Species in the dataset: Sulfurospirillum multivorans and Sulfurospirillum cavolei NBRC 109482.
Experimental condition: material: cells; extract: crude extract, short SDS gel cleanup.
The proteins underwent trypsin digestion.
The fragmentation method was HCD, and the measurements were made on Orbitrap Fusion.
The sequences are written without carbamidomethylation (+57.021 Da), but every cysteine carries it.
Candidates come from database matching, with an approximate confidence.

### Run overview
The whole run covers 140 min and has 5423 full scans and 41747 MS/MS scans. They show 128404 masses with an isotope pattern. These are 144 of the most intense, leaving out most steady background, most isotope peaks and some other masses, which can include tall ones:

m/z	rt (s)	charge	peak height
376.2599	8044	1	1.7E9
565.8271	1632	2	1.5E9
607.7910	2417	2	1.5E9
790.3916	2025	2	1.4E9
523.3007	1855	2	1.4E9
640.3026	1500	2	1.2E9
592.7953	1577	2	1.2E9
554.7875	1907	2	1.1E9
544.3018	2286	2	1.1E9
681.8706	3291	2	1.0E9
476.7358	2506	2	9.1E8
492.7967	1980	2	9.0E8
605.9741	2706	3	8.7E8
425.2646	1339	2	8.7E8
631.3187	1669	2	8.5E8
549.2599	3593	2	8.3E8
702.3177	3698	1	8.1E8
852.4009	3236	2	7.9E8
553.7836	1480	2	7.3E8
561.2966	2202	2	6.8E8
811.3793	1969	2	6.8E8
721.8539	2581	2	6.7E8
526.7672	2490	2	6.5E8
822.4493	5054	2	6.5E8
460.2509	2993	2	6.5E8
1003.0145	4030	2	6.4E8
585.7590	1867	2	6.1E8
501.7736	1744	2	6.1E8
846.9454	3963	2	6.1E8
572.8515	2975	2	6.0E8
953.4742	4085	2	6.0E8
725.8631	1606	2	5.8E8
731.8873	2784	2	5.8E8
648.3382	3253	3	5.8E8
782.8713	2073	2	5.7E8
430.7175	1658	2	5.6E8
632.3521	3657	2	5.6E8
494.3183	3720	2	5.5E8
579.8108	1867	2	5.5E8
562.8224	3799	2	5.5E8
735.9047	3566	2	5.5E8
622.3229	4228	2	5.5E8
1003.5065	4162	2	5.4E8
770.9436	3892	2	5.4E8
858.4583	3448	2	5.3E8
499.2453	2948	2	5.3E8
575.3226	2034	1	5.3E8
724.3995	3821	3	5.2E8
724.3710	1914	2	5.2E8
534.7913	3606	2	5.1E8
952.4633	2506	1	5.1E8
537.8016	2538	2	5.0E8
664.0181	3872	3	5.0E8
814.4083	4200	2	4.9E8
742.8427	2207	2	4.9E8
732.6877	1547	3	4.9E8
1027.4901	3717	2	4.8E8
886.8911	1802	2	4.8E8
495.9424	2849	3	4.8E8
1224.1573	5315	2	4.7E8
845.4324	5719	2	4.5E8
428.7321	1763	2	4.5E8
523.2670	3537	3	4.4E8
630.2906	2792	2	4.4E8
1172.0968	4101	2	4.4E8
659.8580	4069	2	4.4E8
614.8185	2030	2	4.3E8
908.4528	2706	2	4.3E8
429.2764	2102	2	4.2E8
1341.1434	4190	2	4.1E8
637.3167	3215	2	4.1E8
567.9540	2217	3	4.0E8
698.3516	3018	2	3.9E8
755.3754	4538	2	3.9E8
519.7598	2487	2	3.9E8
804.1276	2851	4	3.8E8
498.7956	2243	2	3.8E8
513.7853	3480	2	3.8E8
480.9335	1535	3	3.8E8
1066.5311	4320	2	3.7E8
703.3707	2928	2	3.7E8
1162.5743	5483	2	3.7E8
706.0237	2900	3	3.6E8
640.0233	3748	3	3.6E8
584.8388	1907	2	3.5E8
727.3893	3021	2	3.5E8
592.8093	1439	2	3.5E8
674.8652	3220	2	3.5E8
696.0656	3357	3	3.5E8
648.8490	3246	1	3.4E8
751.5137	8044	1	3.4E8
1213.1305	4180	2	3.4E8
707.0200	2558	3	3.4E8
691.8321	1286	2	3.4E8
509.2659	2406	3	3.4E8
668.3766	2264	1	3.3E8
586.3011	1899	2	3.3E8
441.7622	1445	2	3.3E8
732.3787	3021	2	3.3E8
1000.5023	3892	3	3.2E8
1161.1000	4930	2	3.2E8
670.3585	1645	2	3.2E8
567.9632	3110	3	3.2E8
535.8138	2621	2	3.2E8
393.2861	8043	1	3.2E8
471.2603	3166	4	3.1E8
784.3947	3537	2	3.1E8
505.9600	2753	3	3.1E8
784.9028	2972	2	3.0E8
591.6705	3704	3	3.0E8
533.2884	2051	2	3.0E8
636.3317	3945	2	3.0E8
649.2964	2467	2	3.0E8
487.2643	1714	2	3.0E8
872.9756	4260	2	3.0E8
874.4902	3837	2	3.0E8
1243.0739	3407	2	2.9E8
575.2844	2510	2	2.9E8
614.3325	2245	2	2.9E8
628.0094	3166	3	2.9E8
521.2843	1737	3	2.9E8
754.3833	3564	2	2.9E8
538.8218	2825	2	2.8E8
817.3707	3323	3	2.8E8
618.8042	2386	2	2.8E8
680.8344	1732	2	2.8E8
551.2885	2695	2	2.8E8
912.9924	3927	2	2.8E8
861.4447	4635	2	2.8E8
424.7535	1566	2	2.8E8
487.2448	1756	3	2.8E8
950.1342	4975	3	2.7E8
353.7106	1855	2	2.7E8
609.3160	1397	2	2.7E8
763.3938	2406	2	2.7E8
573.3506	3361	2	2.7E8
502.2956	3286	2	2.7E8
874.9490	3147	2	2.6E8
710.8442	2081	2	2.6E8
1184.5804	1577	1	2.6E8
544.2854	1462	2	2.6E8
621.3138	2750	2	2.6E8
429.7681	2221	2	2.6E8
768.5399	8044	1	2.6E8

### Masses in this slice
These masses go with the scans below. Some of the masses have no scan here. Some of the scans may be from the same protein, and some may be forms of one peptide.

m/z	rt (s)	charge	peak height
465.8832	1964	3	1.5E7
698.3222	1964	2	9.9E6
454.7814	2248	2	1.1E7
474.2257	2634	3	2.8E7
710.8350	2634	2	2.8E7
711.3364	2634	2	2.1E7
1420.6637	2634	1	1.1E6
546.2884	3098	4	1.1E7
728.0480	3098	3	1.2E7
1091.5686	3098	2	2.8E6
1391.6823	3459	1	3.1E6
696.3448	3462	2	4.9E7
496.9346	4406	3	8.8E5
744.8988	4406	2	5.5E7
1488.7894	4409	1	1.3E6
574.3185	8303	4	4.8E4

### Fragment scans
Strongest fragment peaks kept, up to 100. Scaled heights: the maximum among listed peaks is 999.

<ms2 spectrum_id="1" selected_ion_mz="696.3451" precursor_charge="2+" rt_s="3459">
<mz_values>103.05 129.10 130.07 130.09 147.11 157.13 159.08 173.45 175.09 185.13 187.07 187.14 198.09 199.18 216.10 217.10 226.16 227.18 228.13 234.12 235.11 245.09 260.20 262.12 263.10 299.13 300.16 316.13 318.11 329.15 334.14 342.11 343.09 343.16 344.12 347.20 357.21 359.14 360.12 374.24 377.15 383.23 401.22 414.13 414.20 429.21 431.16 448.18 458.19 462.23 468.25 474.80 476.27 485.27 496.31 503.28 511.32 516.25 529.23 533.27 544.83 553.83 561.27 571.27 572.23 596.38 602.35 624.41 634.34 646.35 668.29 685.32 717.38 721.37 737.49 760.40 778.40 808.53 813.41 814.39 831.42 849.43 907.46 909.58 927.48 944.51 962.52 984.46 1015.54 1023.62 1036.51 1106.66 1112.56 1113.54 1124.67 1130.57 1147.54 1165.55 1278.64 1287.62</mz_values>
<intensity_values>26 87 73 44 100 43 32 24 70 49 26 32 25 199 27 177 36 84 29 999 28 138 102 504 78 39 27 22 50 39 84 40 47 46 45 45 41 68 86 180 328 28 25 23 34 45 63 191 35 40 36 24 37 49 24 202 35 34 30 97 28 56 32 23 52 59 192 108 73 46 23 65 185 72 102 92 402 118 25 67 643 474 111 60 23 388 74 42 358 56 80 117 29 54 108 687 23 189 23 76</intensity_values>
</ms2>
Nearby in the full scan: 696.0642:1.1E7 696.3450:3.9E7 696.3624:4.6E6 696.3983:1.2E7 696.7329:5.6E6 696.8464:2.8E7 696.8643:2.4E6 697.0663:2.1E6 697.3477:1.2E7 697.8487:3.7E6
Interpreted peaks: y1-H2O 129.10, y1-NH3 130.09, y1 147.11, internal AL-CO 157.13, internal DA-CO 159.08, internal AL 185.13, internal DA 187.07, internal LN 228.13, a2 234.12, internal FD-CO 235.11, b2-NH3 245.09, y2 260.20, b2 262.12, internal FD 263.10, internal DAL 300.16, internal NDV 329.15, internal FDA 334.14, internal LND 343.16, y3-NH3 357.21, b3-H2O 359.14, b3-NH3 360.12, y3 374.24, b3 377.15, internal DALN 414.20, b4-NH3 431.16, b4 448.18, internal NDVE 458.19, y4-H2O 485.27, y4 503.28, a5 533.27, b5 561.27, y5 602.35, y6 717.38, y7-H2O 813.41, y7-NH3 814.39, y7 831.42, y8-NH3 927.48, y8 944.51, y9 1015.54, y10-H2O 1112.56, y10-NH3 1113.54, y10 1130.57
Putative peptide: NFDALNDVENLK
Certainty: very high

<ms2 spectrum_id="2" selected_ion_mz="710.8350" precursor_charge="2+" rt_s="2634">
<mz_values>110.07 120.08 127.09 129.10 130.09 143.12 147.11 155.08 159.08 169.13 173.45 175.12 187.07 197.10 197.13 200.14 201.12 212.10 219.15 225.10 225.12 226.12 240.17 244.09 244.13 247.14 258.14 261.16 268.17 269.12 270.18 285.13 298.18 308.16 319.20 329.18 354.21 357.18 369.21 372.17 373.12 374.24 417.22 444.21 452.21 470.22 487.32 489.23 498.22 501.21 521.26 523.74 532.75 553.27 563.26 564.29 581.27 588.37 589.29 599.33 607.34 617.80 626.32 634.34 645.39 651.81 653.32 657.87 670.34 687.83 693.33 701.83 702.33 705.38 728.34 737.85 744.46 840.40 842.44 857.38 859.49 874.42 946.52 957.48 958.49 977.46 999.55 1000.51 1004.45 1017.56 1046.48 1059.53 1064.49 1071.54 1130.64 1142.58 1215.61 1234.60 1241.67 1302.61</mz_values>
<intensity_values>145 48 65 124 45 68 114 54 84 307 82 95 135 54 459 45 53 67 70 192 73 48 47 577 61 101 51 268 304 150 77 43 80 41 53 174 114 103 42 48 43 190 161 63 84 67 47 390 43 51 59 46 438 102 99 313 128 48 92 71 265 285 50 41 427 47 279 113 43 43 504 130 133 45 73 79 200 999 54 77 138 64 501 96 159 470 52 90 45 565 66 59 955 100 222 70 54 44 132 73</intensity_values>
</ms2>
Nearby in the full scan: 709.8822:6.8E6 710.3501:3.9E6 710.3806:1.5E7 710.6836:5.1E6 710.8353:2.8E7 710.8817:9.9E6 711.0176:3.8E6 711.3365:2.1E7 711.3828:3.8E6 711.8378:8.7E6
Interpreted peaks: Imm-H 110.07, Imm-F 120.08, a2 159.08, y1 175.12, b2 187.07, internal SH-CO 197.10, internal IS 201.12, internal SH 225.10, b3 244.09, internal GIS 258.14, internal HF 285.13, a4 329.18, b4 357.18, internal SHF 372.17, y5 417.22, b5 444.21, y9++ 489.23, internal SHFE 501.21, y10-H2O++ 523.74, y10++ 532.75, a6 553.27, b6-H2O 563.26, y6 564.29, b6 581.27, y11++ 589.29, y12++ 617.80, y13++ 653.32, y7 693.33, p-H2O++ 701.83, p-NH3++ 702.33, b7 728.34, y8 840.40, b8 857.38, y9 977.46, b9 1004.45, y10-H2O 1046.48, y10 1064.49, y12 1234.60
Putative peptide: DAGISHFEFGGGAR
Certainty: very high

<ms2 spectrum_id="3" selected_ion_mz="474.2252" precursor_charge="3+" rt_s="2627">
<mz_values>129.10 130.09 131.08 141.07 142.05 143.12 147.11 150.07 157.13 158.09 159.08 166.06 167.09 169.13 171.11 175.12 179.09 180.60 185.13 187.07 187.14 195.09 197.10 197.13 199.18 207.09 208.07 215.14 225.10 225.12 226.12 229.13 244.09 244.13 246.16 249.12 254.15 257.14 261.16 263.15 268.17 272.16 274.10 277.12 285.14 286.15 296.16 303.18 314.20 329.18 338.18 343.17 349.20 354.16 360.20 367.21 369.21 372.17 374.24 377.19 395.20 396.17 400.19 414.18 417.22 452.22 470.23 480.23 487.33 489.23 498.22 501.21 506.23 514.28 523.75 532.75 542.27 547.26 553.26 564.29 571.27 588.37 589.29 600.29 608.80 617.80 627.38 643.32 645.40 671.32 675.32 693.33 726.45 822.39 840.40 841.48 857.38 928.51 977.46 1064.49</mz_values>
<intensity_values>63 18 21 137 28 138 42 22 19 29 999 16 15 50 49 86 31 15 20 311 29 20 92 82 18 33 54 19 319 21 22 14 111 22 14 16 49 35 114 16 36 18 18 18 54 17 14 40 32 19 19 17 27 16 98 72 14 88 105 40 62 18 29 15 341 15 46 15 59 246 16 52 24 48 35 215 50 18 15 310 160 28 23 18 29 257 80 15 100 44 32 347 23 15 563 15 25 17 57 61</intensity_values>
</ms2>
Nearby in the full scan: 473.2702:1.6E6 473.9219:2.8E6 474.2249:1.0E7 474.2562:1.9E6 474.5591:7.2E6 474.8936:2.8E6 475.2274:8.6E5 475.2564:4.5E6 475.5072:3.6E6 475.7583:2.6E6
Same neutral mass as scan 2, at another charge and at about the same time. The peaks in common include that scan's y7, y8, y9, y9++, y10, y10++, y11++ and y12++.
Interpreted peaks: internal GI-CO 143.12, y1-NH3 158.09, a2 159.08, internal GI 171.11, y1 175.12, y4++ 180.60, b2 187.07, internal SH-CO 197.10, internal SH-H2O 207.09, internal SH 225.10, y2-NH3 229.13, b3 244.09, y2 246.16, internal FE-CO 249.12, internal HF-CO 257.14, internal FE 277.12, internal HF 285.14, y3-NH3 286.15, y3 303.18, internal AGIS 329.18, internal ISH 338.18, y4-NH3 343.17, internal SHF-H2O 354.16, y4 360.20, internal SHF 372.17, internal GISH 395.20, internal HFE-H2O 396.17, y5-NH3 400.19, internal HFE 414.18, y5 417.22, y9-H2O++ 480.23, y9++ 489.23, internal SHFE 501.21, y10-H2O++ 523.75, y10++ 532.75, y6-NH3 547.26, y6 564.29, y11++ 589.29, y12-H2O++ 608.80, y12++ 617.80, y7-H2O 675.32, y7 693.33, y8-H2O 822.39, y8 840.40, b8 857.38, y9 977.46, y10 1064.49
Putative peptide: DAGISHFEFGGGAR
Certainty: very high

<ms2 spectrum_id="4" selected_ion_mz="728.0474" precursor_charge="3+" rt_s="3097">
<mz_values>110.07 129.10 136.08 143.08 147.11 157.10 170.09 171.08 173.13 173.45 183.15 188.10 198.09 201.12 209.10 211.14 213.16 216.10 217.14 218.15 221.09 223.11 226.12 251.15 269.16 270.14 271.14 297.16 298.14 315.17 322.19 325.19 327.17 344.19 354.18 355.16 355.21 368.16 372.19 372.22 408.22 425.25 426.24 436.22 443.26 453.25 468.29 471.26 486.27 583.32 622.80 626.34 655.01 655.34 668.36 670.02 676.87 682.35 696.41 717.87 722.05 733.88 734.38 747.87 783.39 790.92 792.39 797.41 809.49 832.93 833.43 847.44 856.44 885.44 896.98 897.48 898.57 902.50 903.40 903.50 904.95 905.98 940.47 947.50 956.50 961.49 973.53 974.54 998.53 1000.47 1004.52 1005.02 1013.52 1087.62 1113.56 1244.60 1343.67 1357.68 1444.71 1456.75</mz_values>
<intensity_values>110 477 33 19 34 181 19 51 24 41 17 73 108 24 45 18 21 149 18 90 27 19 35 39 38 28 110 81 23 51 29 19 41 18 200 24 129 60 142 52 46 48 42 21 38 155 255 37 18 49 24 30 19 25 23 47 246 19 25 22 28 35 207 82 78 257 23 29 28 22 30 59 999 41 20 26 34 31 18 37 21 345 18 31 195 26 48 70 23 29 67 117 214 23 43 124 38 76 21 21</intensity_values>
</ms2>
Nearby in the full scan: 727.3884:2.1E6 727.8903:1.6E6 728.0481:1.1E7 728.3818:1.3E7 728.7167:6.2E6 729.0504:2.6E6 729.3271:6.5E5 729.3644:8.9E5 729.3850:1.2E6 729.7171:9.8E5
Interpreted peaks: Imm-H 110.07, a2 129.10, y1 147.11, b2 157.10, internal NT-CO 188.10, internal NT-H2O 198.09, y2-NH3 201.12, internal HA 209.10, internal NT 216.10, y2 218.15, internal LH 251.15, b3 271.14, internal VNT-H2O 297.16, internal VNT 315.17, internal LHA 322.19, a4 344.19, b4-H2O 354.18, b4-NH3 355.16, y3 355.21, b4 372.19, a5 443.26, b5-H2O 453.25, y4 468.29, b5 471.26, y5 583.32, y11++ 626.34, y12-NH3++ 668.36, y12++ 676.87, y6 696.41, p-H2O+++ 722.05, y13++ 734.38, y14++ 790.92, y7 809.49, y15-H2O++ 847.44, y15++ 856.44, y16-H2O++ 896.98, y16-H2O++ isotope 897.48, y16++ 905.98, y17-H2O++ 947.50, y17++ 956.50, y18-H2O++ 1004.52, y18-NH3++ 1005.02, y18++ 1013.52
Putative peptide: GVNTVMLDTGNRDLIDLHAK
Certainty: very high

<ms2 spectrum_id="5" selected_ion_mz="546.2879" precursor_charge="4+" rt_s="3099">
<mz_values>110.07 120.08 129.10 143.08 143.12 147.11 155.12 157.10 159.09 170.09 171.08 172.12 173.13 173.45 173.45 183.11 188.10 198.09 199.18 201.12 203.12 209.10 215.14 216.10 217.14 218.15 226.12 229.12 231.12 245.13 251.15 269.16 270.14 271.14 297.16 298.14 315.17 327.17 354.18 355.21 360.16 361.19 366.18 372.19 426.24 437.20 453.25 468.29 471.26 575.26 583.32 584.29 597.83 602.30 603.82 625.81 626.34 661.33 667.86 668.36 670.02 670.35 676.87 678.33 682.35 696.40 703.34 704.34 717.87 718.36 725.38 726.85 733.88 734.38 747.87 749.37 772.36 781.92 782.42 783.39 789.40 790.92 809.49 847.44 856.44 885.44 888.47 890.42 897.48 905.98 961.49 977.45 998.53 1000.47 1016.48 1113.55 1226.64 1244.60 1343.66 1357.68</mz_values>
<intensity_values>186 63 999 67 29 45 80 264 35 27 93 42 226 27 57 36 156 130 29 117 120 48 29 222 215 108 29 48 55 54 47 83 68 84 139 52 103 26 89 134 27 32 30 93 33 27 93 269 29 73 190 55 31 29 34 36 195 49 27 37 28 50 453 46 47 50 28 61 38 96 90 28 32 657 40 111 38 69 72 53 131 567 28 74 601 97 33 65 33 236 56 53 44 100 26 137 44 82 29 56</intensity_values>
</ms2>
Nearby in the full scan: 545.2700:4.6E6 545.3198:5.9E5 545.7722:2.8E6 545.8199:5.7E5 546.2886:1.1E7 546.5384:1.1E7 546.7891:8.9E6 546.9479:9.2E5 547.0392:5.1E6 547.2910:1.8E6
Same neutral mass as scan 4, at another charge and at about the same time. Shared peaks include that scan's y6, y7, y11++, y12++, y13++, y14++, y15++ and y16++.
Interpreted peaks: Imm-H 110.07, a2 129.10, y1 147.11, b2 157.10, internal NT-CO 188.10, internal NT-H2O 198.09, y2-NH3 201.12, internal VM-CO 203.12, internal HA 209.10, internal NT 216.10, internal ML-CO 217.14, y2 218.15, internal LD 229.12, internal VM 231.12, internal ML 245.13, internal LH 251.15, b3 271.14, internal VNT-H2O 297.16, internal VNT 315.17, b4-H2O 354.18, y3 355.21, internal MLD 360.16, internal DLH 366.18, b4 372.19, b5-H2O 453.25, y4 468.29, b5 471.26, y5 583.32, b6-H2O 584.29, y10++ 597.83, b6 602.30, y11++ 626.34, y12-H2O++ 667.86, y12-NH3++ 668.36, y12++ 676.87, b13-H2O++ 678.33, y6 696.40, y13-H2O++ 725.38, y13++ 734.38, y14-H2O++ 781.92, y14-H2O++ isotope 782.42, y14++ 790.92, y7 809.49, y15-H2O++ 847.44, y15++ 856.44, y16++ 905.98
Putative peptide: GVNTVMLDTGNRDLIDLHAK
Certainty: very high

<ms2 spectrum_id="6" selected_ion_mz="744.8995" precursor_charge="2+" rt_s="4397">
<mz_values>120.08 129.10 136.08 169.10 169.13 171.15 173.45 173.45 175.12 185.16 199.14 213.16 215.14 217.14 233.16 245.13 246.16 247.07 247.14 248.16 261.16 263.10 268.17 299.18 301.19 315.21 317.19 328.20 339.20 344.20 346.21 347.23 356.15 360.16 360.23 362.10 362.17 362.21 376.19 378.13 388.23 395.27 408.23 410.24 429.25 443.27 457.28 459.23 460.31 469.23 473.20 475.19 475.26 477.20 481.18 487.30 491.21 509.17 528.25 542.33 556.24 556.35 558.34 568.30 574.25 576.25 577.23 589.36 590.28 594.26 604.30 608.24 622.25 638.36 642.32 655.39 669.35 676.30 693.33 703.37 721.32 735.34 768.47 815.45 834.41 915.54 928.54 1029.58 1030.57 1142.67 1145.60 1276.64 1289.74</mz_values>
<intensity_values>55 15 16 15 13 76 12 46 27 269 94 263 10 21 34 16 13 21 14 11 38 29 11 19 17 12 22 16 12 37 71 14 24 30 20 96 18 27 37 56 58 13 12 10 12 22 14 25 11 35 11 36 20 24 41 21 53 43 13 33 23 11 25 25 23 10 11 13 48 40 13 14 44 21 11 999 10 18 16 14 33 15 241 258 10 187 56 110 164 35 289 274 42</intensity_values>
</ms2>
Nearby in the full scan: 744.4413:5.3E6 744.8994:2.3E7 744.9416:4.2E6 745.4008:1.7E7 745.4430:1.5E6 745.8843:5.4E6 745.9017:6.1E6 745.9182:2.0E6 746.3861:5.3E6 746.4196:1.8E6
Interpreted peaks: Imm-F 120.08, internal PA 169.10, y1 175.12, a2 185.16, b2 213.16, internal LM-CO 217.14, internal FL-CO 233.16, internal LM 245.13, y2 246.16, internal MD 247.07, internal FL 261.16, internal DF 263.10, internal PAV 268.17, y3 317.19, y7++ 328.20, internal PAVA 339.20, b3 344.20, internal LMD 360.16, internal MDD 362.10, internal DFL 376.19, internal DDF 378.13, y4 388.23, internal PAVAA 410.24, internal FLPA 429.25, b4 459.23, internal LMDD 475.19, y5 487.30, internal DDFL 491.21, internal MDDF 509.17, b5-H2O 556.24, y6 558.34, b5 574.25, y7-NH3 638.36, y7 655.39, a6 693.33, b6 721.32, y8 768.47, b7 834.41, y9 915.54, y10 1030.57, y11 1145.60, y12 1276.64
Putative peptide: VLMDDFLPAVAAAR
Certainty: very high
Likely also present: VVFLTIPEEIVTK (2+), giving b2 199.14, y2 248.16, b3 346.21, y3 347.23, y4 460.31, y5 589.36, y7 815.45, y8 928.54, y9 1029.58, y10 1142.67, y11 1289.74

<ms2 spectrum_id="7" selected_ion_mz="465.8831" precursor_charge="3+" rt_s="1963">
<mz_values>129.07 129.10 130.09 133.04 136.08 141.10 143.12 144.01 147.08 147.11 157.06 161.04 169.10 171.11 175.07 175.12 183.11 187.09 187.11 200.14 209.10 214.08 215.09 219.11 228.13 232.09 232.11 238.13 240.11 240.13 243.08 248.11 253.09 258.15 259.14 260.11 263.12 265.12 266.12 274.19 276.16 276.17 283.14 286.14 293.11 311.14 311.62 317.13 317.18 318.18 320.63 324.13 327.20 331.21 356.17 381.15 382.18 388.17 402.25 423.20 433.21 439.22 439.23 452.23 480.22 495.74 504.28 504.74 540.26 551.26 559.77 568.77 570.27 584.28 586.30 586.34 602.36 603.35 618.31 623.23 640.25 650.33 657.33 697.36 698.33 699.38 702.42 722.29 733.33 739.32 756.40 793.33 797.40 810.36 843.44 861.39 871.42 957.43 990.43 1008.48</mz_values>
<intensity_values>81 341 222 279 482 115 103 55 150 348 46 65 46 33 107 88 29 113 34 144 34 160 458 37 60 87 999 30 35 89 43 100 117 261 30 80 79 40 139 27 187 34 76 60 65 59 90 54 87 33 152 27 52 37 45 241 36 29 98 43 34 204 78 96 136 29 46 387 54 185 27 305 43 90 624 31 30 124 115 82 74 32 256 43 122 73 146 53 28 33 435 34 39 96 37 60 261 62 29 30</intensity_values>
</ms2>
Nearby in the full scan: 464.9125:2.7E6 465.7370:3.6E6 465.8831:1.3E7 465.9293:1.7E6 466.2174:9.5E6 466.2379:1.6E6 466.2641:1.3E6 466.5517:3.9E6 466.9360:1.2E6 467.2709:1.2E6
Interpreted peaks: internal GA 129.07, y1-H2O 129.10, y1-NH3 130.09, a1 133.04, Imm-Y 136.08, internal VA-CO 143.12, y1 147.11, internal VA 171.11, internal AH 209.10, internal AF 219.11, a2 232.11, internal HD 253.09, y2-H2O 258.15, b2 260.11, b5++ 263.12, internal YE-CO 265.12, internal GAH 266.12, y2 276.16, internal FY-CO 283.14, internal DVA 286.14, internal YE 293.11, internal FY 311.14, b6-H2O++ 311.62, b3 317.13, internal VAF 318.18, b6++ 320.63, internal AHD 324.13, internal GAHD 381.15, internal AFY 382.18, b4 388.17, internal AHDV 423.20, internal DVAF 433.21, y3 439.22, y8-H2O++ 495.74, y8++ 504.74, y9++ 540.26, y10-H2O++ 559.77, y10++ 568.77, y11++ 618.31, b6 640.25, y5 657.33, p++ 698.33, b7 739.32, b8 810.36, y7 871.42, b9 957.43, y8 1008.48
Putative peptide: CVGAHDVAFYEK
Certainty: very high
Likely also present: NLVVTEVR (2+), giving y1 175.12, b2 228.13, y2 274.19, b3 327.20, y4 504.28, y5 603.35, y6 702.42

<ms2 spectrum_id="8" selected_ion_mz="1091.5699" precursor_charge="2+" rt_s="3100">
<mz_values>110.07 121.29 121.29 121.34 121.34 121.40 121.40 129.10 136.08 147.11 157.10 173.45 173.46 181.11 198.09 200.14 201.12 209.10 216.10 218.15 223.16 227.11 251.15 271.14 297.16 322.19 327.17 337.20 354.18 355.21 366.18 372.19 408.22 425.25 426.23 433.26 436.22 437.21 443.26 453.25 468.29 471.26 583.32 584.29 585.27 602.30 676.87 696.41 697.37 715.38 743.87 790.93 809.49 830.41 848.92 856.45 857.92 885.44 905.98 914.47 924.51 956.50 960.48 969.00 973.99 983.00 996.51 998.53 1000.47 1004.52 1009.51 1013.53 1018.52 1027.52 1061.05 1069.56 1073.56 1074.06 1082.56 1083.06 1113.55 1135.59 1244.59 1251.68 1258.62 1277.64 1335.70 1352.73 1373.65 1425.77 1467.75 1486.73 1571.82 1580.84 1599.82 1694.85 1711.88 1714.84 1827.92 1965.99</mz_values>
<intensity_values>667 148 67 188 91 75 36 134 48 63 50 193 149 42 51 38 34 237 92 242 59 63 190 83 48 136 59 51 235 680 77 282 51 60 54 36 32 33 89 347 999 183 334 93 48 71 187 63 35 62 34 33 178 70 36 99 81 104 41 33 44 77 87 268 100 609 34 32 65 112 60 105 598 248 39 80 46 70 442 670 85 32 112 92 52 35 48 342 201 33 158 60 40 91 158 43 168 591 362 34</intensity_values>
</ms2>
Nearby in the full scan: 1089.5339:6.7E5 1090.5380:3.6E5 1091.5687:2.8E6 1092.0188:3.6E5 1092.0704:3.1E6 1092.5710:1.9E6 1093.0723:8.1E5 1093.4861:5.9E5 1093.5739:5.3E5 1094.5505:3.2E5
Same neutral mass as scan 5, at another charge and at about the same time. Shared peaks include scan 5's y4, y5, y6, y7, y12++, y14++, y15++ and y16++.
Interpreted peaks: Imm-H 110.07, a2 129.10, y1 147.11, b2 157.10, internal HA-CO 181.11, internal NT-H2O 198.09, y2-H2O 200.14, y2-NH3 201.12, internal HA 209.10, internal NT 216.10, y2 218.15, internal LH-CO 223.16, internal LH 251.15, b3 271.14, internal LHA 322.19, y3-H2O 337.20, b4-H2O 354.18, y3 355.21, internal DLH 366.18, b4 372.19, internal DLHA 437.21, a5 443.26, b5-H2O 453.25, y4 468.29, b5 471.26, y5 583.32, b6-H2O 584.29, b6-NH3 585.27, b6 602.30, y12++ 676.87, y6 696.41, b7-H2O 697.37, b7 715.38, b14++ 743.87, y14++ 790.93, y7 809.49, b8 830.41, b16-H2O++ 848.92, y15++ 856.45, b16++ 857.92, y16++ 905.98, b17++ 914.47, y8 924.51, y17++ 956.50, b18-H2O++ 973.99, b18++ 983.00, y18-H2O++ 1004.52, b19-H2O++ 1009.51, y18++ 1013.53, b19++ 1018.52, p-H2O++ 1082.56, p-NH3++ 1083.06, y11 1251.68, b12 1258.62, y12-NH3 1335.70, y12 1352.73, b13 1373.65, y13 1467.75, b14 1486.73, a15 1571.82, y14 1580.84, b15 1599.82, y15-NH3 1694.85, y15 1711.88, b16 1714.84, b17 1827.92
Putative peptide: GVNTVMLDTGNRDLIDLHAK
Certainty: very high

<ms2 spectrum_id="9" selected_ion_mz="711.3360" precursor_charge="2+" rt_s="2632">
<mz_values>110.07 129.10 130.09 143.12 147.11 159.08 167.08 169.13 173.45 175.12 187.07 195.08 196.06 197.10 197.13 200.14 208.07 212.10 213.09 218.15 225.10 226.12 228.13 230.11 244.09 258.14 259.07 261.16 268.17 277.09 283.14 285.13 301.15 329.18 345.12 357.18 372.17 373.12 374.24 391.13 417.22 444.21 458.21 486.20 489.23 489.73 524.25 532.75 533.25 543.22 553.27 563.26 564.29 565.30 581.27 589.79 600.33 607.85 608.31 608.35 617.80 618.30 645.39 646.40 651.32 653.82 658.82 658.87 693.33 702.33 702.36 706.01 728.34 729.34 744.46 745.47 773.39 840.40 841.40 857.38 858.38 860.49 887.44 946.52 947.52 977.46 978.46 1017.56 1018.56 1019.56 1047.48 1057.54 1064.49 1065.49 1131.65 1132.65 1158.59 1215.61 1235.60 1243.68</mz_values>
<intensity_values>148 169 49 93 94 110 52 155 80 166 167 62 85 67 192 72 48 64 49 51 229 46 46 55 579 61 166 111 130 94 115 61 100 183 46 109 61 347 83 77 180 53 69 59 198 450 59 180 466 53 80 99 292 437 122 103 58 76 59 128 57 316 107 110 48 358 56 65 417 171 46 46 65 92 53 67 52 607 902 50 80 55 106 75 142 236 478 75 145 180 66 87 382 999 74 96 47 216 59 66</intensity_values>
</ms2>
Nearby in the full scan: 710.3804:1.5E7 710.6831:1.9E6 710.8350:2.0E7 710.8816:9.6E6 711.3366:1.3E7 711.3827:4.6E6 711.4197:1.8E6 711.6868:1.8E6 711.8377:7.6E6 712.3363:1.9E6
Interpreted peaks: Imm-H 110.07, a2 159.08, y1 175.12, b2 187.07, b3 244.09, internal GIS 258.14, a4 329.18, b4 357.18, internal SHF 372.17, y5 417.22, b5 444.21, y9++ 489.23, y9++ isotope 489.73, y10++ 532.75, y10++ isotope 533.25, a6 553.27, b6-H2O 563.26, y6 564.29, y6 isotope 565.30, b6 581.27, y12++ 617.80, y12++ isotope 618.30, y7 693.33, b7 728.34, b7 isotope 729.34, y8 840.40, y8 isotope 841.40, b8 857.38, b8 isotope 858.38, y9 977.46, y9 isotope 978.46, y10 1064.49, y10 isotope 1065.49
Putative peptide: DAGISHFEFGGGAR isolated at M+1
Certainty: very high

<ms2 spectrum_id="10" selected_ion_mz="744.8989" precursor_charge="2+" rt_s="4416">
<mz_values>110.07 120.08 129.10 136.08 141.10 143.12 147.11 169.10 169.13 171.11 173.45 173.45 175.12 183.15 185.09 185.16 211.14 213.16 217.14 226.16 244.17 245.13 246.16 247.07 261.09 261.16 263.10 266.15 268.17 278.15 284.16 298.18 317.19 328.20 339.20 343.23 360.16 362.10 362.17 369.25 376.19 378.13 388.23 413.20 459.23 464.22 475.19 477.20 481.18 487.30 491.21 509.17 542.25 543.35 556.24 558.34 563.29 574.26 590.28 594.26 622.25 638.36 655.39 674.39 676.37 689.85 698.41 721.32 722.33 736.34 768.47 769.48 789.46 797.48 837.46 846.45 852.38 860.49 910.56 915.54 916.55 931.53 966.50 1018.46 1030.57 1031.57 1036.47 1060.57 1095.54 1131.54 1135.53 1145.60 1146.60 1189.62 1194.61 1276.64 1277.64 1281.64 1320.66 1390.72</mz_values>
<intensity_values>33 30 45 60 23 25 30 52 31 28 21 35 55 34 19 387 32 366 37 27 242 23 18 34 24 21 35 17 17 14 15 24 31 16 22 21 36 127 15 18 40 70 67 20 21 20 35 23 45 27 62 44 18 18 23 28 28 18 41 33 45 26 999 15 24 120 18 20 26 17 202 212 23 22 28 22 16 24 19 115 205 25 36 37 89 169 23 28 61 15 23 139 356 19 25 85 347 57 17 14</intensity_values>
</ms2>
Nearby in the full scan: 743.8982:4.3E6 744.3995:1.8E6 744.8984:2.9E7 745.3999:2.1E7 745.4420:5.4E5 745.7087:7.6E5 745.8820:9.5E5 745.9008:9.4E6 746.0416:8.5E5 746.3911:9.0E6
The same precursor as scan 6 and at about the same time. Shared peaks include scan 6's y6, y7, y7++, y8, y9, y10, y11 and y12.
Interpreted peaks: Imm-F 120.08, internal PA-CO 141.10, internal PA 169.10, y1 175.12, internal LP-CO 183.15, a2 185.16, internal LP 211.14, b2 213.16, internal LM-CO 217.14, internal LM 245.13, y2 246.16, internal MD 247.07, internal FL 261.16, internal DF 263.10, internal PAV 268.17, y3 317.19, y7++ 328.20, internal PAVA 339.20, internal LMD 360.16, internal MDD 362.10, internal DFL 376.19, internal DDF 378.13, y4 388.23, b4 459.23, internal LMDD 475.19, y5 487.30, internal DDFL 491.21, internal MDDF 509.17, b5-H2O 556.24, y6 558.34, b5 574.26, y7-NH3 638.36, y7 655.39, b6 721.32, y8 768.47, y9 915.54, y10 1030.57, y11 1145.60, y12 1276.64
Putative peptide: VLMDDFLPAVAAAR
Certainty: very high
Likely also present: AVMEEAALIVADMK (2+), giving y1 147.11, b2 171.11, y2 278.15, y4 464.22, y5 563.29, y6 676.37, y7 789.46, y8 860.49, y9 931.53, y10 1060.57, y11 1189.62, y12 1320.66

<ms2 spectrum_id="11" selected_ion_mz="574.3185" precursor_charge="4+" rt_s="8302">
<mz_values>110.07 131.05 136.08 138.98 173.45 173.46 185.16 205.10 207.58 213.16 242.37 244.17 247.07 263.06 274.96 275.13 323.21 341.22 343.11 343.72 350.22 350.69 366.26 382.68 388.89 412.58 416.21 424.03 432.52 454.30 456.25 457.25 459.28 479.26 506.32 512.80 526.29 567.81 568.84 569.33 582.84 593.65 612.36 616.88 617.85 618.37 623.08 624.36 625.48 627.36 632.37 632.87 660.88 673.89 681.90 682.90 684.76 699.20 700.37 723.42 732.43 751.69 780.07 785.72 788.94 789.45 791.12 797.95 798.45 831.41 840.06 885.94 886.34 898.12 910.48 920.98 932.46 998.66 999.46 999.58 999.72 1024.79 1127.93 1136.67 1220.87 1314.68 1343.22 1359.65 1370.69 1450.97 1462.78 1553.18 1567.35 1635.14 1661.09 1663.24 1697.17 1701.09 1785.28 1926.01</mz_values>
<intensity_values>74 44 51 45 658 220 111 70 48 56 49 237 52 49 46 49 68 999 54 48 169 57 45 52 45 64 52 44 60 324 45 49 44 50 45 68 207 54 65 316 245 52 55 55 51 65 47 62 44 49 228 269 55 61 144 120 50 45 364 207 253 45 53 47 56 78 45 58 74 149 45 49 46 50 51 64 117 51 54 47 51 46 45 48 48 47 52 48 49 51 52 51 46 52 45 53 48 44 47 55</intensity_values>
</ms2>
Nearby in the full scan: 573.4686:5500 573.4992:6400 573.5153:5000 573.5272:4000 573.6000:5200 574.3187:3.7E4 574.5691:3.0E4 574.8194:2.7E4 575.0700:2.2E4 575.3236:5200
Interpreted peaks: Imm-H 110.07, a2 185.16, b2 213.16, y2 244.17, internal MD 247.07, internal HH 275.13, y3-H2O 323.21, y3 341.22, b3 350.22, y6++ 350.69, b10+++ 388.89, y7++ 416.21, y4 454.30, internal HEIV 479.26, b9++ 526.29, y5 569.33, b10++ 582.84, b11++ 632.37, b11++ isotope 632.87, b12++ 681.90, y6 700.37, b13-H2O++ 723.42, b13++ 732.43, b14-H2O++ 788.94, b14-H2O++ isotope 789.45, b14++ 797.95, b14++ isotope 798.45, y7 831.41, b16++ 920.98, y8 932.46
Putative peptide: IVHHGLKHEIVVTMMDLPPK
Certainty: very high

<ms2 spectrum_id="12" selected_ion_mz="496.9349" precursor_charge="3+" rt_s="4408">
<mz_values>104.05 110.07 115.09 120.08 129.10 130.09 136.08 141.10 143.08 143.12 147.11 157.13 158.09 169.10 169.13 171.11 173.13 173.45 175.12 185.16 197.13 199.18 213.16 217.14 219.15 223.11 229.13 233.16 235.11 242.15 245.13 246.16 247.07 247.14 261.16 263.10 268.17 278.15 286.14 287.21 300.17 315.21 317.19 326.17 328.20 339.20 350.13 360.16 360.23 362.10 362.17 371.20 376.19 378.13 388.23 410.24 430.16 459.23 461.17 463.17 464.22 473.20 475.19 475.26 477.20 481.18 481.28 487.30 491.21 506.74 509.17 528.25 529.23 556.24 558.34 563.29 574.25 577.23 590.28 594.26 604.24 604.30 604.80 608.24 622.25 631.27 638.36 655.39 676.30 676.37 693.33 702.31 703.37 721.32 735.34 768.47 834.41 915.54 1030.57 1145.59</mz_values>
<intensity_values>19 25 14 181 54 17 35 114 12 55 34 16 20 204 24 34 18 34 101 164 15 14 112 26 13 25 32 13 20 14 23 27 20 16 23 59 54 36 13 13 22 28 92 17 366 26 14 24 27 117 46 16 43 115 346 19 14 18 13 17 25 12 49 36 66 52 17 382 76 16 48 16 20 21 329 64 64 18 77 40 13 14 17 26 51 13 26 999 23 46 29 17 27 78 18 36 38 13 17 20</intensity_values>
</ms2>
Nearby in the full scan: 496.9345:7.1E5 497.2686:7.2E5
The same neutral mass as scan 10, at another charge and at about the same time. The peaks in common include scan 10's y5, y6, y7, y7++, y8, y9, y10 and y11.
Interpreted peaks: Imm-M 104.05, internal AA-CO 115.09, Imm-F 120.08, internal PA-CO 141.10, internal AA 143.08, y1-NH3 158.09, internal PA 169.10, y1 175.12, a2 185.16, b2 213.16, internal LM-CO 217.14, y2-NH3 229.13, internal FL-CO 233.16, internal DF-CO 235.11, internal AVA 242.15, internal LM 245.13, y2 246.16, internal MD 247.07, internal FL 261.16, internal DF 263.10, internal PAV 268.17, y3-NH3 300.17, y3 317.19, y7++ 328.20, internal PAVA 339.20, internal LMD 360.16, internal MDD 362.10, y4-NH3 371.20, internal DFL 376.19, internal DDF 378.13, y4 388.23, internal PAVAA 410.24, b4 459.23, internal LMDD 475.19, internal PAVAAA 481.28, y5 487.30, internal DDFL 491.21, internal MDDF 509.17, b5-H2O 556.24, y6 558.34, b5 574.25, y7-NH3 638.36, y7 655.39, a6 693.33, b6 721.32, y8 768.47, b7 834.41, y9 915.54, y10 1030.57, y11 1145.59
Putative peptide: VLMDDFLPAVAAAR
Certainty: very high
Likely also present: AVMEEAALIVADMK (3+), giving y1 147.11, b2 171.11, y2 278.15, y4 464.22, y5 563.29, b6 631.27, y6 676.37, b7 702.31

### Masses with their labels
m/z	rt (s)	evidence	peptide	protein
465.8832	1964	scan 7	CVGAHDVAFYEK	Oxaloacetate decarboxylase alpha chain (A0AA86E1R8)
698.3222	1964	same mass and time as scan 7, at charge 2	CVGAHDVAFYEK	Oxaloacetate decarboxylase alpha chain (A0AA86E1R8)
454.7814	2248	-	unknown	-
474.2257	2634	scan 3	DAGISHFEFGGGAR	Oxaloacetate decarboxylase alpha chain (A0AA86E1R8)
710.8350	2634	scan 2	DAGISHFEFGGGAR	Oxaloacetate decarboxylase alpha chain (A0AA86E1R8)
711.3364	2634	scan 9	DAGISHFEFGGGAR isolated at M+1	Oxaloacetate decarboxylase alpha chain (A0AA86E1R8)
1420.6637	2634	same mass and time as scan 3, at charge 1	DAGISHFEFGGGAR	Oxaloacetate decarboxylase alpha chain (A0AA86E1R8)
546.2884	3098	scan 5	GVNTVMLDTGNRDLIDLHAK	Oxaloacetate decarboxylase alpha chain (A0AA86E1R8)
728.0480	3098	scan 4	GVNTVMLDTGNRDLIDLHAK	Oxaloacetate decarboxylase alpha chain (A0AA86E1R8)
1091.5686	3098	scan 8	GVNTVMLDTGNRDLIDLHAK	Oxaloacetate decarboxylase alpha chain (A0AA86E1R8)
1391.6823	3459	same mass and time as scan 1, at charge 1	NFDALNDVENLK	Oxaloacetate decarboxylase alpha chain (A0AA86E1R8)
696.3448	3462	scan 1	NFDALNDVENLK	Oxaloacetate decarboxylase alpha chain (A0AA86E1R8)
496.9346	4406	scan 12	VLMDDFLPAVAAAR	Oxaloacetate decarboxylase alpha chain (A0AA86E1R8)
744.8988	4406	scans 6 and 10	VLMDDFLPAVAAAR	Oxaloacetate decarboxylase alpha chain (A0AA86E1R8)
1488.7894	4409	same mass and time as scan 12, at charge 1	VLMDDFLPAVAAAR	Oxaloacetate decarboxylase alpha chain (A0AA86E1R8)
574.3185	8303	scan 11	IVHHGLKHEIVVTMMDLPPK	Oxaloacetate decarboxylase alpha chain (A0AA86E1R8)

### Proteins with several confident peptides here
- Scans 1, 2, 3, 4, 5, 6, 7, 8, 9, 10, 11 and 12: 6 peptides of Oxaloacetate decarboxylase alpha chain (SMUL_0789, A0AA86E1R8). These scans cover residues 25-52, 87-106, 118-129 and 135-166 of its 604 residues.